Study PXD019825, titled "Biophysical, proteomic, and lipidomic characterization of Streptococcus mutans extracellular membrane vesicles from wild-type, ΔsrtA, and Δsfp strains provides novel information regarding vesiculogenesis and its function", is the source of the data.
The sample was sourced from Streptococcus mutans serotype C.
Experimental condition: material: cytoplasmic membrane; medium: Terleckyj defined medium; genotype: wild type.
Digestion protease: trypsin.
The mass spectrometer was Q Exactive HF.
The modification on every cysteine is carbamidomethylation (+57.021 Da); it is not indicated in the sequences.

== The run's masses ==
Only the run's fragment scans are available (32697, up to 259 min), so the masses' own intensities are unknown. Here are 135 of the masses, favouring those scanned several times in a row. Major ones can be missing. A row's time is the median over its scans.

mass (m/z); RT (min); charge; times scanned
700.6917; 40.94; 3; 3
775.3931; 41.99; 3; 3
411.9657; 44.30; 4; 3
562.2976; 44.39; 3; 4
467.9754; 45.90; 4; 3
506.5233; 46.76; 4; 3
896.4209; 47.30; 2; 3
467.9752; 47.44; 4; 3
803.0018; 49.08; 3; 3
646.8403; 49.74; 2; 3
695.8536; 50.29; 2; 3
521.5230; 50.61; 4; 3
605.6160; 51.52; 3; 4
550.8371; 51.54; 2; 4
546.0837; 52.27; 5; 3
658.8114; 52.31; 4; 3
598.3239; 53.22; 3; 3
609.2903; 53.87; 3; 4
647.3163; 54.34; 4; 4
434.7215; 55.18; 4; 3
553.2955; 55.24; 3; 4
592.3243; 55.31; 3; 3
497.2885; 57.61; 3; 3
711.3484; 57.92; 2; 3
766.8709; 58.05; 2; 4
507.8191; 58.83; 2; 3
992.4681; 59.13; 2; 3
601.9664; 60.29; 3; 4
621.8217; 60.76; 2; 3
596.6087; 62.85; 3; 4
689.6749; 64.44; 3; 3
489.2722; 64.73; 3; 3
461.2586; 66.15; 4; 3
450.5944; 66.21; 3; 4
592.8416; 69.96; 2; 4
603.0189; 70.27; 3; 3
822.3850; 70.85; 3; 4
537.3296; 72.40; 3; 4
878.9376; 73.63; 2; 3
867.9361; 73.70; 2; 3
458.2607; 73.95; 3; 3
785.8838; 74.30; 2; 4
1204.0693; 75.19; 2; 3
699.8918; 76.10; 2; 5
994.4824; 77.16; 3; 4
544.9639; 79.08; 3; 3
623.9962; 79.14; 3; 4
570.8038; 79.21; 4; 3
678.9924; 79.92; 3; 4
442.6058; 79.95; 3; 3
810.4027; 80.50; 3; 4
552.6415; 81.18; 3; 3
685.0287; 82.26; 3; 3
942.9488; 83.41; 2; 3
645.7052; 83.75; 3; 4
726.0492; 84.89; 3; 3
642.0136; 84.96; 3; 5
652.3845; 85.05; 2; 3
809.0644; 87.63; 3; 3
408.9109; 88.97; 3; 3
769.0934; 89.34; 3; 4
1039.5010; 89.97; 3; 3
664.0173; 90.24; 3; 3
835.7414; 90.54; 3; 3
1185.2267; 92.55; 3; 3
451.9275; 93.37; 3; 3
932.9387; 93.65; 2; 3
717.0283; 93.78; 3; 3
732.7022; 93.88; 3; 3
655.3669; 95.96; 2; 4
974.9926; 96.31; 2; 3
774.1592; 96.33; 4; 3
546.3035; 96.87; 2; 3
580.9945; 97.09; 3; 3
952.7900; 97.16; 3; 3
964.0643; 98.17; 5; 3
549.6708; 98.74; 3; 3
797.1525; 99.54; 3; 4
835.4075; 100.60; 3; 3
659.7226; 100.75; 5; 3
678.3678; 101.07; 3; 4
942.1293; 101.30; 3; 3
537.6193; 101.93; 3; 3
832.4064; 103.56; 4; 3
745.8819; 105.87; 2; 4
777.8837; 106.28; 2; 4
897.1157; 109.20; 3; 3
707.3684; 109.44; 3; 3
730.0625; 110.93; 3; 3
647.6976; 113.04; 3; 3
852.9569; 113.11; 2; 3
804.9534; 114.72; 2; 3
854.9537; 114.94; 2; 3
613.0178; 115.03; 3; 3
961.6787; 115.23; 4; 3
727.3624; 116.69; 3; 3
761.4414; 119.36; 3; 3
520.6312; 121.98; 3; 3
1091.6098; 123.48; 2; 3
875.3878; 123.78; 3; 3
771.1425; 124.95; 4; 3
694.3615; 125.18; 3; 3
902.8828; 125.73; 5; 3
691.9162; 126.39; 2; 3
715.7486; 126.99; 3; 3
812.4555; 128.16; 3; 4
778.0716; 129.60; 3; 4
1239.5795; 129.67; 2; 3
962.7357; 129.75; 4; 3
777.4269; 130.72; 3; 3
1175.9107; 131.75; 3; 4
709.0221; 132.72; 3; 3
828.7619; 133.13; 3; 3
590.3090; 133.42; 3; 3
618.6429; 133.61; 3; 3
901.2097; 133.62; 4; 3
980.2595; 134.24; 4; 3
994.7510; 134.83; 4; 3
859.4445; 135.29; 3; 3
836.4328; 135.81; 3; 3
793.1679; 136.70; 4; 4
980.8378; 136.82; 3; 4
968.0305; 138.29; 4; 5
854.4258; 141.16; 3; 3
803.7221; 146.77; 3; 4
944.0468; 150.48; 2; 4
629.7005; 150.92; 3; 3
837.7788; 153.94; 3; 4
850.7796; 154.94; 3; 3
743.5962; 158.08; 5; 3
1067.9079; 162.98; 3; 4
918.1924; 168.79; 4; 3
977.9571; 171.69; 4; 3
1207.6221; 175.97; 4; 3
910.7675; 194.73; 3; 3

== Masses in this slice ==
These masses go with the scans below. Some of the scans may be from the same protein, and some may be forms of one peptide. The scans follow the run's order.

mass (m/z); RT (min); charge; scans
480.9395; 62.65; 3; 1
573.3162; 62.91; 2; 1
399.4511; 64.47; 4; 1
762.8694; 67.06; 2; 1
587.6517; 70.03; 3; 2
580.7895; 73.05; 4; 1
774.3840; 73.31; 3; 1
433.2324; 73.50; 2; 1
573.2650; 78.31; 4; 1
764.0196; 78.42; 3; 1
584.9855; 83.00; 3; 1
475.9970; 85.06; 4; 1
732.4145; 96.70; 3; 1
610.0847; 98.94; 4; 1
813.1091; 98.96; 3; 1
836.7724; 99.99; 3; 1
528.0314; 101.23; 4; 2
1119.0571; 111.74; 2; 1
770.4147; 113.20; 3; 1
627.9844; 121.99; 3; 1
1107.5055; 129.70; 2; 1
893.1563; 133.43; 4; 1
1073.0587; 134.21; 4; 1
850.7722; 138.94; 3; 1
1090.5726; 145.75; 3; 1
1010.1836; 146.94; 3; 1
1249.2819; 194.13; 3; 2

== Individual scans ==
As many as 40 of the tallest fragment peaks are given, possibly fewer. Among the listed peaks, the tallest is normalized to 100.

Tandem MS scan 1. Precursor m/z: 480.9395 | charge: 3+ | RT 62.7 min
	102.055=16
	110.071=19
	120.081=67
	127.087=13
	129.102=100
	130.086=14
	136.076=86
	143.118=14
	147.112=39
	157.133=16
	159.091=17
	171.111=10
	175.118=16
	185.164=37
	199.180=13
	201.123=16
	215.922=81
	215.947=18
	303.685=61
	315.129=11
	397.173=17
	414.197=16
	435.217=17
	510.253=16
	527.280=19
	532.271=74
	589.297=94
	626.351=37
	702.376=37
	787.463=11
Candidate: QGEVLVIIGPSGSGK
P(correct): 99%
From: Amino acid ABC transporter ATP-binding protein (IGS65_005115, A0AAX1K0P0)
Fragment ions: 102.055 [imm. E], 129.102 [y1-H2O], 130.086 [y1-NH3], 147.112 [y1], 315.129 [b3], 397.173 [b4-NH3], 414.197 [b4], 435.217 [y5], 510.253 [b5-NH3], 527.280 [b5], 532.271 [y6], 589.297 [y7], 626.351 [b6], 702.376 [y8]

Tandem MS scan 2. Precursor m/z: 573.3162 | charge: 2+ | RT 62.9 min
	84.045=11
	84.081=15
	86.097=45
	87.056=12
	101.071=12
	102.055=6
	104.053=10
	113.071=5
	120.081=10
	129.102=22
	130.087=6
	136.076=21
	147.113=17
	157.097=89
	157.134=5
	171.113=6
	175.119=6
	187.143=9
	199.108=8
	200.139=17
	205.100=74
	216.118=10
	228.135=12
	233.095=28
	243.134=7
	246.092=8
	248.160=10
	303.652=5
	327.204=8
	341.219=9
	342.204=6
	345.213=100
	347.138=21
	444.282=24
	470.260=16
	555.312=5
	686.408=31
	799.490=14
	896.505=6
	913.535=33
Candidate: TMNLLEVPTK
P(correct): 99%
From: Amino acid ABC transporter ATP-binding protein (IGS65_005115, A0AAX1K0P0)
Fragment ions: 84.045 [imm. E-H2O], 84.081 [imm. K-NH3], 86.097 [imm. L/I], 87.056 [imm. N], 102.055 [imm. E], 104.053 [imm. M], 129.102 [y1-H2O], 130.087 [y1-NH3], 147.113 [y1], 171.113 [int(PT-CO)], 199.108 [int(PT)], 200.139 [int(NL-CO)], 205.100 [a2], 228.135 [int(NL)], 233.095 [b2], 243.134 [int(LE)], 246.092 [int(MN)], 248.160 [y2], 327.204 [y3-H2O], 341.219 [int(NLL)], 342.204 [int(LEV)], 345.213 [y3], 347.138 [b3], 444.282 [y4], 470.260 [int(NLLE)], 555.312 [y5-H2O], 686.408 [y6], 799.490 [y7], 896.505 [y8-NH3], 913.535 [y8]

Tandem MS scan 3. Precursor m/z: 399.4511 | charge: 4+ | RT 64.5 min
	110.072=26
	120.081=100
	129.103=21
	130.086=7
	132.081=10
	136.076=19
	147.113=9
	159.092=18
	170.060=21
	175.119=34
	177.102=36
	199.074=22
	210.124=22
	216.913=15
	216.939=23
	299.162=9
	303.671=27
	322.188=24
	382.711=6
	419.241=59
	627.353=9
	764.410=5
Candidate: WYHDKEFGLPFR
P(correct): 90%
From: SseB family protein (IGS65_008415, A0AAX1K266)
Fragment ions: 110.072 [imm. H], 120.081 [imm. F], 136.076 [imm. Y], 159.092 [imm. W], 175.119 [y1], 210.124 [y3^2+], 322.188 [y2], 419.241 [y3]

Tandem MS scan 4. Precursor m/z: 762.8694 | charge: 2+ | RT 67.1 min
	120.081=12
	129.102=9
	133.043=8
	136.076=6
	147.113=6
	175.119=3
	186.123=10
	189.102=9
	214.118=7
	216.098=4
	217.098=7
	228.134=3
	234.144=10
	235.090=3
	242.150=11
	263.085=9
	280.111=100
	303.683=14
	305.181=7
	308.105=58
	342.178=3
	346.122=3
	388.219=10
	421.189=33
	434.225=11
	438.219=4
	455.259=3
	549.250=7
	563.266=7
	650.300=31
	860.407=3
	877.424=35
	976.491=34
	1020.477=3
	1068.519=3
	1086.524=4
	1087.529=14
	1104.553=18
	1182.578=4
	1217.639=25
Candidate: CFLQVNISEEASK
P(correct): 99%
From: Pyridoxal phosphate homeostasis protein (ylmE, Q8DVD8)
Fragment ions: 120.081 [imm. F], 129.102 [y1-H2O], 133.043 [a1], 147.113 [y1], 186.123 [int(VN-CO)], 214.118 [int(VN)], 228.134 [int(QV)], 234.144 [y2], 242.150 [int(LQ)], 280.111 [a2], 305.181 [y3], 308.105 [b2], 342.178 [int(QVN)], 346.122 [int(SEE)], 421.189 [b3], 434.225 [y4], 455.259 [int(LQVN)], 549.250 [b4], 563.266 [y5], 650.300 [y6], 860.407 [y8-NH3], 877.424 [y8], 976.491 [y9], 1087.529 [y10-NH3], 1104.553 [y10], 1217.639 [y11]

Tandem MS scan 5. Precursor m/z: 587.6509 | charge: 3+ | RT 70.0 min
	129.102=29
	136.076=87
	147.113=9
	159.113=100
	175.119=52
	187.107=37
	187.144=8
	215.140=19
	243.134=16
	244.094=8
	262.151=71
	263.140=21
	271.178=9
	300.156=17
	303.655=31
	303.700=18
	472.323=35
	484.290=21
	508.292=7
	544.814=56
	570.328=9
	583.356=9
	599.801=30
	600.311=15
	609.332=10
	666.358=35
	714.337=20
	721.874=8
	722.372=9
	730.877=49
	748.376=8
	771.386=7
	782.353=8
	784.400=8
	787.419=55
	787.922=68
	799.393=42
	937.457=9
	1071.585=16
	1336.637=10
Candidate: no reliable match

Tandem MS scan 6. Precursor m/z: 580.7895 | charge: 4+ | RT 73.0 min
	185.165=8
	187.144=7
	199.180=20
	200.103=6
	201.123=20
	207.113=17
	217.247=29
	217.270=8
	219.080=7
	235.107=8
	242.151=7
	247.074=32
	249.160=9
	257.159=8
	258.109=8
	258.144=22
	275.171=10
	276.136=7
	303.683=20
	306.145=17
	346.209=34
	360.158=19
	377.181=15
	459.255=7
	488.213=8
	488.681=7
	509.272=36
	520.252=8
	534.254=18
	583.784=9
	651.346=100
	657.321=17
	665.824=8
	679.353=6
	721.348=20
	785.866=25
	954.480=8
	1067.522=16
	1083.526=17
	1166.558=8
Candidate: MDLQANKEHVFQEVAAYAQK
P(correct): 99%
From: Pyridoxal phosphate homeostasis protein (ylmE, Q8DVD8)
Fragment ions: 200.103 [int(QA)], 207.113 [int(AY-CO)], 219.080 [a2], 235.107 [int(AY)], 242.151 [int(LQ)], 247.074 [b2], 257.159 [y2-H2O], 258.109 [int(QE)], 258.144 [y2-NH3], 275.171 [y2], 276.136 [int(FQ)], 306.145 [int(AAY)], 346.209 [y3], 360.158 [b3], 377.181 [int(AAYA)], 488.213 [b4], 509.272 [y4], 534.254 [b9^2+], 583.784 [b10^2+], 651.346 [y6], 657.321 [b11^2+], 721.348 [b12^2+], 785.866 [b13^2+], 1166.558 [b10]

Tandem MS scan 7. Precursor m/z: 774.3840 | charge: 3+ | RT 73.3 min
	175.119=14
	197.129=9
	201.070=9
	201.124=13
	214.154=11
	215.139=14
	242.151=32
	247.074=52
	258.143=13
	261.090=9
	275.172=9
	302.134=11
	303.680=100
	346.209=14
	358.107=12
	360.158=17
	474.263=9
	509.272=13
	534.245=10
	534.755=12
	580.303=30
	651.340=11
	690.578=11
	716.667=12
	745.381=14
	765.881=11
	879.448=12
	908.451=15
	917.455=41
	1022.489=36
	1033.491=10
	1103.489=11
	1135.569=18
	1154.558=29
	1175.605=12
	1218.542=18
Candidate: MDLQANKEHVFQEVAAYAQK picked at isotope +1
P(correct): 70%
Alternatives: MDLQANKEHVFQ[Deamidated]EVAAYAQK (10%); MDLQAN[Deamidated]KEHVFQEVAAYAQK (10%)
Deamidation and a 13C precursor both add about 1 Da.
From: Pyridoxal phosphate homeostasis protein (ylmE, Q8DVD8)
Fragment ions (first sequence): 242.151 [int(VAA)], 247.074 [b2], 258.143 [y2-NH3], 275.172 [y2], 346.209 [y3], 360.158 [b3], 509.272 [y4], 534.245 [b9^2+], 580.303 [y5], 651.340 [y6], 879.448 [y8], 908.451 [y16-NH3^2+]

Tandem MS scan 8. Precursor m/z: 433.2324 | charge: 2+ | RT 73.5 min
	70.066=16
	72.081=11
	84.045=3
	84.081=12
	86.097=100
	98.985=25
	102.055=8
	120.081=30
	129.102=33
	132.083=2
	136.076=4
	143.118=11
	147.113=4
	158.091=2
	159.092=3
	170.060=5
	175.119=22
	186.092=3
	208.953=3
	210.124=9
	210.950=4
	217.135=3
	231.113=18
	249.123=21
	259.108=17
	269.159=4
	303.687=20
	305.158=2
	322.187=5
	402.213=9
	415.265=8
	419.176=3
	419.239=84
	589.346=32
Compared with scan 3, this peptide measures about 729.33 Da lighter. Shared peaks include scan 3's y1, y2 and y3.
Candidate: EFGLPFR
P(correct): 98%
From: SseB family protein (IGS65_008415, A0AAX1K266)
Fragment ions: 70.066 [imm. P], 84.045 [imm. E-H2O], 86.097 [imm. L/I], 102.055 [a1], 120.081 [imm. F], 158.091 [y1-NH3], 175.119 [y1], 249.123 [a2], 259.108 [b2-H2O], 305.158 [y2-NH3], 322.187 [y2], 402.213 [y3-NH3], 419.239 [y3], 589.346 [y5]

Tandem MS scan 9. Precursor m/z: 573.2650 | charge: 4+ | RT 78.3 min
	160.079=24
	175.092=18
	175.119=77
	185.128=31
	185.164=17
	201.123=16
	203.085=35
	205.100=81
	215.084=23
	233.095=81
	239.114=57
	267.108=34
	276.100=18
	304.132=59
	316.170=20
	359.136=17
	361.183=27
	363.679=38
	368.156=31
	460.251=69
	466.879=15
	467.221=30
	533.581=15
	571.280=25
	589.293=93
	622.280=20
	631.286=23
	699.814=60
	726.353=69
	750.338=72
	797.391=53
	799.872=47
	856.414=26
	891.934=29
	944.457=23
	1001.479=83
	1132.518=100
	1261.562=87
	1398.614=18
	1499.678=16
Candidate: SGMTMAIVTHEMGFAHEVADR
P(correct): 99%
From: Amino acid ABC transporter ATP-binding protein (IGS65_005115, A0AAX1K0P0)
Fragment ions: 175.092 [int(MA-CO)], 175.119 [y1], 185.128 [int(AI)], 201.123 [int(VT)], 203.085 [int(MA)], 205.100 [int(MT-CO)], 215.084 [int(MT-H2O)], 233.095 [int(MT)], 239.114 [int(TH)], 267.108 [int(HE)], 276.100 [b3], 304.132 [int(TMA)], 316.170 [int(MAI)], 359.136 [b4-H2O], 361.183 [y3], 363.679 [y6^2+], 368.156 [int(THE)], 460.251 [y4], 466.879 [y12^3+], 467.221 [int(VTHE)], 533.581 [y14^3+], 571.280 [y15^3+], 589.293 [y5], 622.280 [y11-H2O^2+], 631.286 [y11^2+], 699.814 [y12^2+], 726.353 [y6], 750.338 [y13^2+], 797.391 [y7], 799.872 [y14^2+], 856.414 [y15^2+], 891.934 [y16^2+], 944.457 [y8], 1001.479 [y9], 1132.518 [y10], 1261.562 [y11], 1398.614 [y12], 1499.678 [y13]

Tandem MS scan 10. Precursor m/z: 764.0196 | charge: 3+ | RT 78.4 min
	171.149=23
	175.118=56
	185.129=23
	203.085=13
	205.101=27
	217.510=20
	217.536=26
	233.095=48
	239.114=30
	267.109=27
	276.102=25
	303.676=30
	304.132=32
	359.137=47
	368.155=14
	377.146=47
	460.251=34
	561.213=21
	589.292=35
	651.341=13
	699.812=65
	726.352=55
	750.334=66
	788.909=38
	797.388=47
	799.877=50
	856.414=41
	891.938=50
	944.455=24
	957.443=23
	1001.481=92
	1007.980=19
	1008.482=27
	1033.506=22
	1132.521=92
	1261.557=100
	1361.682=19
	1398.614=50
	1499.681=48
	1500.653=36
The same neutral mass as scan 9, in a different charge state and at about the same time. Recurring here: scan 9's y11, y12, y12^2+, y13, y13^2+, y14^2+, y15^2+ and y16^2+.
Candidate: SGMTMAIVTHEMGFAHEVADR
P(correct): 99%
From: Amino acid ABC transporter ATP-binding protein (IGS65_005115, A0AAX1K0P0)
Fragment ions: 175.118 [y1], 185.129 [int(AI)], 203.085 [int(MA)], 205.101 [int(MT-CO)], 233.095 [int(MT)], 239.114 [int(TH)], 267.109 [int(HE)], 276.102 [b3], 304.132 [int(TMA)], 359.137 [b4-H2O], 368.155 [int(THE)], 377.146 [b4], 460.251 [y4], 561.213 [b6-H2O], 589.292 [y5], 699.812 [y12^2+], 726.352 [y6], 750.334 [y13^2+], 797.388 [y7], 799.877 [y14^2+], 856.414 [y15^2+], 891.938 [y16^2+], 944.455 [y8], 957.443 [y17^2+], 1001.481 [y9], 1007.980 [y18^2+], 1008.482 [y18^2+ isotope], 1132.521 [y10], 1261.557 [y11], 1398.614 [y12], 1499.681 [y13]

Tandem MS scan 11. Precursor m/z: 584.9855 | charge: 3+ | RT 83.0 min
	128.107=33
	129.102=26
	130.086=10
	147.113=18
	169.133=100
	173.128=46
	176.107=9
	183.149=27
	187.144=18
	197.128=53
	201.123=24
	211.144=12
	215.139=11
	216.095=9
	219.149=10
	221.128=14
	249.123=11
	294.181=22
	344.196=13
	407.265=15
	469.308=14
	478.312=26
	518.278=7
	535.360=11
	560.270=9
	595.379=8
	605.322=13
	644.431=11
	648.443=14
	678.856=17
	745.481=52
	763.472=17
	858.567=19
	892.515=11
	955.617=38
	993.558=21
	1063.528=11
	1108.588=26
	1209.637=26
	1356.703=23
Candidate: VTPVFTDTEDLKLFK
P(correct): 99%
From: SseB family protein (IGS65_008415, A0AAX1K266)
Fragment ions: 129.102 [y1-H2O], 130.086 [y1-NH3], 147.113 [y1], 173.128 [a2], 201.123 [b2], 294.181 [y2], 344.196 [int(PVF)], 407.265 [y3], 518.278 [y13^3+], 535.360 [y4], 560.270 [int(PVFTD)], 605.322 [y10^2+], 648.443 [y5], 678.856 [y11^2+], 763.472 [y6], 892.515 [y7], 993.558 [y8], 1108.588 [y9], 1209.637 [y10], 1356.703 [y11]
Further peaks fit a co-eluting peptide: ITPLTGLILTK (2+, m/z 585.38): 215.139 [b2], 644.431 [y6], 745.481 [y7], 858.567 [y8], 955.617 [y9]

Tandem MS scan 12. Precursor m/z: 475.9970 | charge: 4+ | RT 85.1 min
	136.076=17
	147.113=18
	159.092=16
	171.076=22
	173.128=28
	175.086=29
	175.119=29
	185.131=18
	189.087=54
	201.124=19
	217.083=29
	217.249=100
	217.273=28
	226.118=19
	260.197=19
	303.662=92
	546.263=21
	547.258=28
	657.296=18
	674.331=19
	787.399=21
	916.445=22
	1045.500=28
Candidate: LSEVDKALEEIQHFDK
P(correct): 90%
From: Pyridoxal phosphate homeostasis protein (ylmE, Q8DVD8)
Fragment ions: 147.113 [y1], 173.128 [a2], 201.124 [b2], 546.263 [y4], 657.296 [y5-NH3], 674.331 [y5], 787.399 [y6], 916.445 [y7], 1045.500 [y8]

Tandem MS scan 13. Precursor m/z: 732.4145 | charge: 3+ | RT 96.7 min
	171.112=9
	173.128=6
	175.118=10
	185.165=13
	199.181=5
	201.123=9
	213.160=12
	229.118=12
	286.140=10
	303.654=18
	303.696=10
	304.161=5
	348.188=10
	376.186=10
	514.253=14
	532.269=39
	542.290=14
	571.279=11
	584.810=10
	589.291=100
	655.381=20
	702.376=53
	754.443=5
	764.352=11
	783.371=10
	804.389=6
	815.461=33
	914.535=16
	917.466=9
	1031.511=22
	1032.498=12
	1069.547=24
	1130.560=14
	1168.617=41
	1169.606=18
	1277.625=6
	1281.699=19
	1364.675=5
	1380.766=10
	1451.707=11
Compared with scan 1, this peptide measures about 754.42 Da heavier. The peaks in common include that scan's y6, y7 and y8. Moved by the same mass: that scan's b3 to 1069.547 (b10 here), b4 to 1168.617 (b11 here), b5 to 1281.699 (b12 here), b6 to 1380.766 (b13 here).
Candidate: GIDLDIKQGEVLVIIGPSGSGK
P(correct): 99%
From: Amino acid ABC transporter ATP-binding protein (IGS65_005115, A0AAX1K0P0)
Fragment ions: 171.112 [b2], 185.165 [int(VL-CO)], 201.123 [int(ID-CO)], 213.160 [int(VL)], 229.118 [int(ID)], 286.140 [b3], 348.188 [y4], 514.253 [b5], 532.269 [y6], 571.279 [y7-H2O], 584.810 [b11^2+], 589.291 [y7], 702.376 [y8], 815.461 [y9], 914.535 [y10], 1069.547 [b10], 1168.617 [b11], 1281.699 [b12], 1380.766 [b13]
Further peaks fit a co-eluting peptide: AAIDFLNSSFVNLENKEER (3+, m/z 732.70): 175.118 [y1], 304.161 [y2], 917.466 [y7], 1031.511 [y8], 1364.675 [y11], 1451.707 [y12]

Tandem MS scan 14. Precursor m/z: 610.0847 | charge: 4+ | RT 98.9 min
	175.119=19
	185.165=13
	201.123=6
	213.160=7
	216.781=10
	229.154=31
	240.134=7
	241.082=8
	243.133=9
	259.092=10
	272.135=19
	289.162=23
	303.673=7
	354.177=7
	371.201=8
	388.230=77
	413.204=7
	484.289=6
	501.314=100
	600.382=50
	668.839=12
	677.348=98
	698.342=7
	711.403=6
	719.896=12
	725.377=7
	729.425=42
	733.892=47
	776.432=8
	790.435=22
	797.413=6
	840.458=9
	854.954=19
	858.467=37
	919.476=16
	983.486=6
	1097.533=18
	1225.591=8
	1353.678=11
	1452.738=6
Candidate: KQNWVERPSLDILEEVIVNR
P(correct): 99%
From: SseB family protein (IGS65_008415, A0AAX1K266)
Fragment ions: 175.119 [y1], 185.165 [int(VI-CO)], 201.123 [int(SL)], 213.160 [int(VI)], 240.134 [b2-NH3], 241.082 [int(EE-H2O)], 243.133 [int(LE)], 259.092 [int(EE)], 272.135 [y2-NH3], 289.162 [y2], 354.177 [b3-NH3], 371.201 [b3], 388.230 [y3], 413.204 [int(PSLD)], 484.289 [y4-NH3], 501.314 [y4], 600.382 [y5], 668.839 [b11-NH3^2+], 677.348 [b11^2+], 725.377 [b12-NH3^2+], 729.425 [y6], 733.892 [b12^2+], 790.435 [b13^2+], 840.458 [y7-H2O], 854.954 [b14^2+], 858.467 [y7], 919.476 [b15^2+], 1353.678 [b11]

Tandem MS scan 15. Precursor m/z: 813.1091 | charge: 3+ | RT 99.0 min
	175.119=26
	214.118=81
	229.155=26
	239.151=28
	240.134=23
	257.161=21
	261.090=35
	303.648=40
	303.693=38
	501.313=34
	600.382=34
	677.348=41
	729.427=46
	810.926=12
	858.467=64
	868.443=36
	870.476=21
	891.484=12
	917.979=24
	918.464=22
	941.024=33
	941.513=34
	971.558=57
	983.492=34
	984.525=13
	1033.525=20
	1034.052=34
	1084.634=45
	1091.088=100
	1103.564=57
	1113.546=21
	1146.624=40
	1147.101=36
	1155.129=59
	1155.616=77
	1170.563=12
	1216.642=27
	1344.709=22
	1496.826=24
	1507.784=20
Same neutral mass as scan 14, at another charge and at about the same time. Shared peaks include scan 14's b11^2+, y1, y4, y5, y6 and y7.
Candidate: KQNWVERPSLDILEEVIVNR
P(correct): 99%
From: SseB family protein (IGS65_008415, A0AAX1K266)
Fragment ions: 175.119 [y1], 214.118 [int(VN)], 239.151 [b2-H2O], 240.134 [b2-NH3], 257.161 [b2], 501.313 [y4], 600.382 [y5], 677.348 [b11^2+], 729.427 [y6], 858.467 [y7], 891.484 [y15^2+], 941.024 [y16^2+], 971.558 [y8], 1034.052 [y17^2+], 1084.634 [y9], 1091.088 [y18^2+], 1155.129 [y19^2+], 1496.826 [y13]

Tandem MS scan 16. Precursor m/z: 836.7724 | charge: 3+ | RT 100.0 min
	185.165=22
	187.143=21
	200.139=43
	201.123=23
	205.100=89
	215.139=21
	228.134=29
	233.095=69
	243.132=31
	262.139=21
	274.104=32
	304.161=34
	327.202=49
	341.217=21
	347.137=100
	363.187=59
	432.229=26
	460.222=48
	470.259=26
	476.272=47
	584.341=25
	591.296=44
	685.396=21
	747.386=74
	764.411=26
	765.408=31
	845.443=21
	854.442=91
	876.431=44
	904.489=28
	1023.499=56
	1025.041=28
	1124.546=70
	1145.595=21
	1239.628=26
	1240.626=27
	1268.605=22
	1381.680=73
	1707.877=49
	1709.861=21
Relative to scan 2, the neutral mass is about 1362.68 Da heavier. Recurring here: scan 2's b2 and b3. Moved by the same mass: that scan's y3 to 1707.877 (y16 here).
Candidate: TMNLLEVPTKGSITFEGVDITDK
P(correct): 99%
From: Amino acid ABC transporter ATP-binding protein (IGS65_005115, A0AAX1K0P0)
Fragment ions: 187.143 [int(IT-CO)], 200.139 [int(NL-CO)], 201.123 [int(SI)], 205.100 [a2], 215.139 [int(IT)], 228.134 [int(NL)], 233.095 [b2], 243.132 [int(LE)], 262.139 [y2], 327.202 [int(PTK)], 341.217 [int(NLL)], 347.137 [b3], 363.187 [y3], 432.229 [a4], 460.222 [b4], 470.259 [int(NLLE)], 476.272 [y4], 584.341 [int(PTKGSI)], 591.296 [y5], 747.386 [y7], 845.443 [y16-H2O^2+], 854.442 [y16^2+], 876.431 [y8], 1023.499 [y9], 1025.041 [y19^2+], 1124.546 [y10], 1381.680 [y13], 1707.877 [y16]

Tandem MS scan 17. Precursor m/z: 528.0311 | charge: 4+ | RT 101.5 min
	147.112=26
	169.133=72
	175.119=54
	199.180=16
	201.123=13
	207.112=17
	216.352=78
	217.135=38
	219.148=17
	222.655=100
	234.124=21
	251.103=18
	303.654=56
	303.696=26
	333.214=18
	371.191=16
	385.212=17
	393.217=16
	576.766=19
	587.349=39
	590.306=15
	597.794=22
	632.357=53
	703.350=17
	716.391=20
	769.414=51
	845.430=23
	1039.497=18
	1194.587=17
Candidate: VKDVINFVDYFHALDSVK
P(correct): 90%
From: Pyridoxal phosphate homeostasis protein (ylmE, Q8DVD8)
Fragment ions: 147.112 [y1], 333.214 [y3], 385.212 [y7^2+], 597.794 [y10^2+], 632.357 [y6], 769.414 [y7], 1194.587 [y10]

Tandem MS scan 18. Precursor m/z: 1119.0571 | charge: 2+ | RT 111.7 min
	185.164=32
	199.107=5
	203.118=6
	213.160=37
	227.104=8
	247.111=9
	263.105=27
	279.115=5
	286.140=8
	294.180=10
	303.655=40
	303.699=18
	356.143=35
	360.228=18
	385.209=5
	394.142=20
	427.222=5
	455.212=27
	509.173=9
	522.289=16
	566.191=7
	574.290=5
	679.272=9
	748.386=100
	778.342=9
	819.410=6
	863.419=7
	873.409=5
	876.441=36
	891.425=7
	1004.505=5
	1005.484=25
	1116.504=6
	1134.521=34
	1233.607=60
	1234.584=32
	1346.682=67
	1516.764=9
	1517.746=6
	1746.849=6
Candidate: VIFMDDGIIVEEGAPEEVFK
P(correct): 99%
From: Amino acid ABC transporter ATP-binding protein (IGS65_005115, A0AAX1K0P0)
Fragment ions: 185.164 [a2], 199.107 [int(PE-CO)], 213.160 [b2], 227.104 [int(PE)], 279.115 [int(FM)], 286.140 [int(DGI)], 294.180 [y2], 356.143 [int(PEE)], 360.228 [b3], 394.142 [int(FMD)], 455.212 [int(PEEV)], 522.289 [y4], 748.386 [y6], 778.342 [b7], 819.410 [y7], 873.409 [b8-H2O], 876.441 [y8], 891.425 [b8], 1004.505 [b9], 1005.484 [y9], 1116.504 [y10-H2O], 1134.521 [y10], 1233.607 [y11], 1346.682 [y12], 1516.764 [y14], 1746.849 [y16]

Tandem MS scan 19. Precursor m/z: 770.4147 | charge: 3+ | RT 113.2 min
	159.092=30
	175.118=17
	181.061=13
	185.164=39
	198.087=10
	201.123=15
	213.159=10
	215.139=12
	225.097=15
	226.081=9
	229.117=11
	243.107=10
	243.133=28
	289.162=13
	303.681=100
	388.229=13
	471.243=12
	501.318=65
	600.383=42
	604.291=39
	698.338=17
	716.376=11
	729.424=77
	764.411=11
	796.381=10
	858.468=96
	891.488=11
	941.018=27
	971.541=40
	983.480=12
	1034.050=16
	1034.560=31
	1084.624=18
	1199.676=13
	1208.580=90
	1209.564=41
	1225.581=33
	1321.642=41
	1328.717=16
Compared with scan 15, the neutral mass is about 128.08 Da lighter. Shared peaks include that scan's y5, y6, y7, y8, y9, y15^2+, y16^2+ and y17^2+.
Candidate: QNWVERPSLDILEEVIVNR
P(correct): 99%
From: SseB family protein (IGS65_008415, A0AAX1K266)
Fragment ions: 159.092 [imm. W], 175.118 [y1], 185.164 [int(VI-CO)], 201.123 [int(SL)], 213.159 [int(VI)], 215.139 [int(LE-CO)], 225.097 [b2-H2O], 226.081 [b2-NH3], 229.117 [int(VE)], 243.107 [b2], 243.133 [int(LE)], 289.162 [y2], 388.229 [y3], 471.243 [int(DILE)], 501.318 [y4], 600.383 [y5], 604.291 [b10-H2O^2+], 729.424 [y6], 764.411 [precursor-H2O^3+], 796.381 [b6-NH3], 858.468 [y7], 891.488 [y15^2+], 941.018 [y16^2+], 971.541 [y8], 1034.050 [y17^2+], 1034.560 [y17^2+ isotope], 1084.624 [y9], 1199.676 [y10], 1208.580 [b10-NH3], 1225.581 [b10], 1321.642 [b11-NH3]

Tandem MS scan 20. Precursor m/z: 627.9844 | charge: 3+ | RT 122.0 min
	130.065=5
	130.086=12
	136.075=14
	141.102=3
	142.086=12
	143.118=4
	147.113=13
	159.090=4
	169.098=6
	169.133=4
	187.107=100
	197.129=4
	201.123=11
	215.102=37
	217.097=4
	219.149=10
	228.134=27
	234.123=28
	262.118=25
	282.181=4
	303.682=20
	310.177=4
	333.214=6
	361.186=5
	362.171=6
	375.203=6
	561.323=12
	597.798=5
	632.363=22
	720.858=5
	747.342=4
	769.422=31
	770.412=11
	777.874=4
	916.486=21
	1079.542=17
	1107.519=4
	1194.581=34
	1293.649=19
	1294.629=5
Relative to scan 17, the neutral mass is about 227.16 Da lighter. Shared peaks include scan 17's y1, y3, y6, y7, y10 and y10^2+.
Candidate: DVINFVDYFHALDSVK
P(correct): 99%
From: Pyridoxal phosphate homeostasis protein (ylmE, Q8DVD8)
Fragment ions: 130.086 [y1-NH3], 136.075 [imm. Y], 147.113 [y1], 187.107 [a2], 215.102 [b2], 228.134 [int(IN)], 234.123 [int(NF-CO)], 262.118 [int(NF)], 310.177 [b3-H2O], 333.214 [y3], 361.186 [int(NFV)], 362.171 [int(FVD)], 375.203 [int(INF)], 561.323 [y5], 597.798 [y10^2+], 632.363 [y6], 720.858 [y12^2+], 769.422 [y7], 777.874 [y13^2+], 916.486 [y8], 1079.542 [y9], 1194.581 [y10], 1293.649 [y11]

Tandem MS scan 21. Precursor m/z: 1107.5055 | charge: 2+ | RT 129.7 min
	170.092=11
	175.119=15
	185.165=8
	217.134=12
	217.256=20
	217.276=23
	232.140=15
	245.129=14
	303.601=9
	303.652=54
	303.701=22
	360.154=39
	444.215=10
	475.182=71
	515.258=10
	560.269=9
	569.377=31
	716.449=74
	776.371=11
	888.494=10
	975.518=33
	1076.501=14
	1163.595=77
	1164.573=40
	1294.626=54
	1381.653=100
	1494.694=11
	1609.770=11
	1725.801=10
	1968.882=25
Candidate: NMPFDDLSMGMSGDFPIAIR
P(correct): 99%
From: Pyridoxal phosphate homeostasis protein (ylmE, Q8DVD8)
Fragment ions: 175.119 [y1], 217.134 [int(PF-CO)], 245.129 [int(PF)], 360.154 [int(PFD)], 475.182 [int(PFDD)], 569.377 [y5], 716.449 [y6], 888.494 [y8], 975.518 [y9], 1163.595 [y11], 1294.626 [y12], 1381.653 [y13], 1609.770 [y15], 1968.882 [y18]

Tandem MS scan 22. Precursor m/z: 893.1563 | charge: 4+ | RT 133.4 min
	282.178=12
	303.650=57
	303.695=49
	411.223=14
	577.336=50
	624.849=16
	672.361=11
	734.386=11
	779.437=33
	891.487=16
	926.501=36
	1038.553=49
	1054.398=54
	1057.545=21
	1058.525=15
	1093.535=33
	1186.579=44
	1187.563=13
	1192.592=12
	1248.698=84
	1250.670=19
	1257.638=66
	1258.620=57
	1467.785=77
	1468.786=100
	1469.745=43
Candidate: DNDDFDKGFPTMSNSDGESYVPIFSNLPSFVK
P(correct): 60%
Alternatives: anything else (40%)
From: SseB family protein (IGS65_008415, A0AAX1K266), if the peptide is right
Fragment ions: 577.336 [y5], 624.849 [y11^2+], 891.487 [y8], 1038.553 [y9], 1054.398 [b9], 1248.698 [y11], 1258.620 [y23^2+]

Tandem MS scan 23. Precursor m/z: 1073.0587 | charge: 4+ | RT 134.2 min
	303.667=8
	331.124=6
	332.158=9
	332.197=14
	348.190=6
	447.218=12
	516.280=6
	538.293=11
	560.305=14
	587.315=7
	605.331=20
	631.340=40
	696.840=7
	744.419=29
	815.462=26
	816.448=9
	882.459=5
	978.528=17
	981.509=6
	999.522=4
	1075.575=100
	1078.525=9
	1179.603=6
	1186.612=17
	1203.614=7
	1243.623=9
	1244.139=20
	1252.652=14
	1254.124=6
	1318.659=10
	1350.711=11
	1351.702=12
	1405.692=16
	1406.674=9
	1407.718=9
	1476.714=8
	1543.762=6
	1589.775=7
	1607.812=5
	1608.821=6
Candidate: SFIKEPDNFLNSLTLVNSLHSFPVLASDQPYAIALDGQK
P(correct): 90%
From: SseB family protein (IGS65_008415, A0AAX1K266)
Fragment ions: 331.124 [int(SDQ)], 332.158 [int(SFP)], 332.197 [y3], 348.190 [b3], 447.218 [y4], 516.280 [int(PYAIA)], 538.293 [y10^2+], 560.305 [y5], 587.315 [b5-H2O], 605.331 [b5], 631.340 [y6], 696.840 [b12^2+], 744.419 [y7], 815.462 [y8], 978.528 [y9], 1075.575 [y10], 1078.525 [b9], 1186.612 [y11-NH3], 1203.614 [y11], 1243.623 [b22-H2O^2+], 1244.139 [b22-NH3^2+], 1252.652 [b22^2+], 1318.659 [y12], 1350.711 [b24^2+], 1405.692 [y13], 1476.714 [y14], 1589.775 [b14-NH3], 1607.812 [b29^2+]

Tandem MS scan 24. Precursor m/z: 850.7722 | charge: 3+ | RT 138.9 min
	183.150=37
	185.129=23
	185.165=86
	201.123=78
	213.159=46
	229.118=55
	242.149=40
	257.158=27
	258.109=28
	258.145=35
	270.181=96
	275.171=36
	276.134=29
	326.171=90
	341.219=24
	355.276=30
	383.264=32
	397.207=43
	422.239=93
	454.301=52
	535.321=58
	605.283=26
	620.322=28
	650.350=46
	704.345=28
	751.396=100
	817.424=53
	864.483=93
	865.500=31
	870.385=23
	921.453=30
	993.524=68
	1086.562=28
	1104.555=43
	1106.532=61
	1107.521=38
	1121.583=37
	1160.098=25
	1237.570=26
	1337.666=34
Candidate: VIGLMTMAPIDASEQELTDIFQK
P(correct): 90%
From: Pyridoxal phosphate homeostasis protein (ylmE, Q8DVD8)
Fragment ions: 185.165 [a2], 201.123 [int(ID-CO)], 213.159 [b2], 229.118 [int(ID)], 257.158 [y2-H2O], 258.109 [int(EQ)], 258.145 [y2-NH3], 270.181 [b3], 275.171 [y2], 276.134 [int(FQ)], 326.171 [int(PID)], 383.264 [b4], 397.207 [int(APID)], 422.239 [y3], 535.321 [y4], 650.350 [y5], 751.396 [y6], 817.424 [b8], 864.483 [y7], 993.524 [y8], 1104.555 [y9-NH3], 1121.583 [y9], 1337.666 [y11]

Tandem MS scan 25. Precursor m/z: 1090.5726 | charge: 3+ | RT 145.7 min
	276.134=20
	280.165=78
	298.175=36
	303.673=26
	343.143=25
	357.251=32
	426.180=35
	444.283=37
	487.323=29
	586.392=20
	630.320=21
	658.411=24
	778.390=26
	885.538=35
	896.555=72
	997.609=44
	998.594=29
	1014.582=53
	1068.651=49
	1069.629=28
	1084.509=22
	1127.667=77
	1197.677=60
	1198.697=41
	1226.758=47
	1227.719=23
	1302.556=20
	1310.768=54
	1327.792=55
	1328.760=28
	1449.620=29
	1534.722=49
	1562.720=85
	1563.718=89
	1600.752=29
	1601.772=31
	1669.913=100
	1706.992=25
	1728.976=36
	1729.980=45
Candidate: EKMGMVFQQFNLFPNMTVLENITLSPIK
P(correct): 90%
From: Amino acid ABC transporter ATP-binding protein (IGS65_005115, A0AAX1K0P0)
Fragment ions: 280.165 [int(LSP-H2O)], 298.175 [int(LSP)], 343.143 [int(PNM)], 357.251 [y3], 444.283 [y4], 658.411 [y6], 885.538 [y8], 1014.582 [y9], 1127.667 [y10], 1226.758 [y11], 1310.768 [y12-NH3], 1327.792 [y12], 1600.752 [b13], 1669.913 [y15]

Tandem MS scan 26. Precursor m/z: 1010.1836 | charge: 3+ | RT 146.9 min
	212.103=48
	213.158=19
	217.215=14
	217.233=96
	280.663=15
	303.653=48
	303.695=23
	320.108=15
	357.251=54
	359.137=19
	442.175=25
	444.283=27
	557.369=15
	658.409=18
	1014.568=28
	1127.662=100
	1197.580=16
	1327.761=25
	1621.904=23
Compared with scan 25, this peptide measures about 241.17 Da lighter. Shared peaks include scan 25's y3, y4, y6, y9 and y10.
Candidate: MGMVFQQFNLFPNM[Oxidation]TVLENITLSPIK
P(correct): 80%
Alternatives: MGM[Oxidation]VFQQFNLFPNMTVLENITLSPIK (5%); anything else (15%)
The peaks do not settle the modification site.
From: Amino acid ABC transporter ATP-binding protein (IGS65_005115, A0AAX1K0P0)
Fragment ions (first sequence): 212.103 [int(PN)], 213.158 [int(VL)], 320.108 [b3], 357.251 [y3], 359.137 [int(PNM[Oxidation])], 444.283 [y4], 557.369 [y5], 658.409 [y6], 1014.568 [y9], 1127.662 [y10], 1327.761 [y12], 1621.904 [y15-CH4SO]

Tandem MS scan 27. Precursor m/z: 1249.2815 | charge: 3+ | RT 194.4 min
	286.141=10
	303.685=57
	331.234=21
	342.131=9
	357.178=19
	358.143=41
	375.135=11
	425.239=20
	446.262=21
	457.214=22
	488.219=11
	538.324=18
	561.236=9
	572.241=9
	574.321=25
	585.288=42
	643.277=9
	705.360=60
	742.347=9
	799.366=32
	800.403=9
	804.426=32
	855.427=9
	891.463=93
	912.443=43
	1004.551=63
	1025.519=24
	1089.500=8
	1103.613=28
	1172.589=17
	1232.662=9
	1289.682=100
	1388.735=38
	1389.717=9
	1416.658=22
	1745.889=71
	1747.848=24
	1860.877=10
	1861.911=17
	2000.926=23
Candidate: GLAMDPDVLLFDEPTSALDPEMVGEVLSVMQDLAK
P(correct): 98%
From: Amino acid ABC transporter ATP-binding protein (IGS65_005115, A0AAX1K0P0)
Fragment ions: 286.141 [int(PTS)], 331.234 [y3], 342.131 [int(DEP)], 357.178 [int(QDL)], 358.143 [int(PEM)], 375.135 [int(MQD)], 425.239 [int(PDVL)], 446.262 [y4], 457.214 [int(PEMV)], 488.219 [b5], 538.324 [int(PDVLL)], 574.321 [y5], 585.288 [int(PTSALD)], 643.277 [int(PEMVGE)], 705.360 [y6], 799.366 [b8], 804.426 [y7], 891.463 [y8], 912.443 [b9], 1004.551 [y9], 1025.519 [b10], 1103.613 [y10], 1172.589 [b11], 1232.662 [y11], 1289.682 [y12], 1388.735 [y13], 1416.658 [b13], 1745.889 [y16], 1860.877 [y17], 2000.926 [b19]

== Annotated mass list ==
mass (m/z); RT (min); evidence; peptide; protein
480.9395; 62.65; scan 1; QGEVLVIIGPSGSGK; Amino acid ABC transporter ATP-binding protein (A0AAX1K0P0)
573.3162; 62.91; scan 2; TMNLLEVPTK; Amino acid ABC transporter ATP-binding protein (A0AAX1K0P0)
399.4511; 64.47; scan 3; WYHDKEFGLPFR; SseB family protein (A0AAX1K266)
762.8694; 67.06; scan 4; CFLQVNISEEASK; ylmE
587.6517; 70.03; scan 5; unassigned; -
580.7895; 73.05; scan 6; MDLQANKEHVFQEVAAYAQK; ylmE
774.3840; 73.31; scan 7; MDLQANKEHVFQEVAAYAQK picked at isotope +1 (uncertain); ylmE
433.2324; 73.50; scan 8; EFGLPFR; SseB family protein (A0AAX1K266)
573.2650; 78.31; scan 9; SGMTMAIVTHEMGFAHEVADR; Amino acid ABC transporter ATP-binding protein (A0AAX1K0P0)
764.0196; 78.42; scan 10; SGMTMAIVTHEMGFAHEVADR; Amino acid ABC transporter ATP-binding protein (A0AAX1K0P0)
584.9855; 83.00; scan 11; VTPVFTDTEDLKLFK; SseB family protein (A0AAX1K266)
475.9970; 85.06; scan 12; LSEVDKALEEIQHFDK; ylmE
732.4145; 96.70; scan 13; GIDLDIKQGEVLVIIGPSGSGK; Amino acid ABC transporter ATP-binding protein (A0AAX1K0P0)
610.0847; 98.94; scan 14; KQNWVERPSLDILEEVIVNR; SseB family protein (A0AAX1K266)
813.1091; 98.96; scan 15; KQNWVERPSLDILEEVIVNR; SseB family protein (A0AAX1K266)
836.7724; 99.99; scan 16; TMNLLEVPTKGSITFEGVDITDK; Amino acid ABC transporter ATP-binding protein (A0AAX1K0P0)
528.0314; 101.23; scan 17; VKDVINFVDYFHALDSVK; ylmE
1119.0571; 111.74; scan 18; VIFMDDGIIVEEGAPEEVFK; Amino acid ABC transporter ATP-binding protein (A0AAX1K0P0)
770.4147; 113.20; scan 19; QNWVERPSLDILEEVIVNR; SseB family protein (A0AAX1K266)
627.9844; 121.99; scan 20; DVINFVDYFHALDSVK; ylmE
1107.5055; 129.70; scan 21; NMPFDDLSMGMSGDFPIAIR; ylmE
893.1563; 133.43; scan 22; DNDDFDKGFPTMSNSDGESYVPIFSNLPSFVK (uncertain); SseB family protein (A0AAX1K266), if the peptide is right
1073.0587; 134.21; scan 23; SFIKEPDNFLNSLTLVNSLHSFPVLASDQPYAIALDGQK; SseB family protein (A0AAX1K266)
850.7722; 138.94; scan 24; VIGLMTMAPIDASEQELTDIFQK; ylmE
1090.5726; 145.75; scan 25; EKMGMVFQQFNLFPNMTVLENITLSPIK; Amino acid ABC transporter ATP-binding protein (A0AAX1K0P0)
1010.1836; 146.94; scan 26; MGMVFQQFNLFPNM[Oxidation]TVLENITLSPIK (site uncertain); Amino acid ABC transporter ATP-binding protein (A0AAX1K0P0)
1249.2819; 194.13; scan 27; GLAMDPDVLLFDEPTSALDPEMVGEVLSVMQDLAK; Amino acid ABC transporter ATP-binding protein (A0AAX1K0P0)

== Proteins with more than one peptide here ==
- Scans 1, 2, 9, 10, 13, 16, 18, 25, 26 and 27: 9 peptides of Amino acid ABC transporter ATP-binding protein (IGS65_005115, A0AAX1K0P0). These scans cover residues 23-44, 50-72, 81-108 and 154-229 of its 244 residues.
- Scans 3, 8, 11, 14, 15, 19 and 23: 6 peptides of SseB family protein (IGS65_008415, A0AAX1K266). These scans cover residues 15-68, 76-95 and 191-202 of its 246 residues. Scan 22 may belong here too.
- Scans 4, 6, 7, 12, 17, 20, 21 and 24: 7 peptides of Pyridoxal phosphate homeostasis protein (ylmE, Q8DVD8). These scans cover residues 1-20, 86-103, 118-130, 135-150, 153-175 and 190-209 of its 223 residues.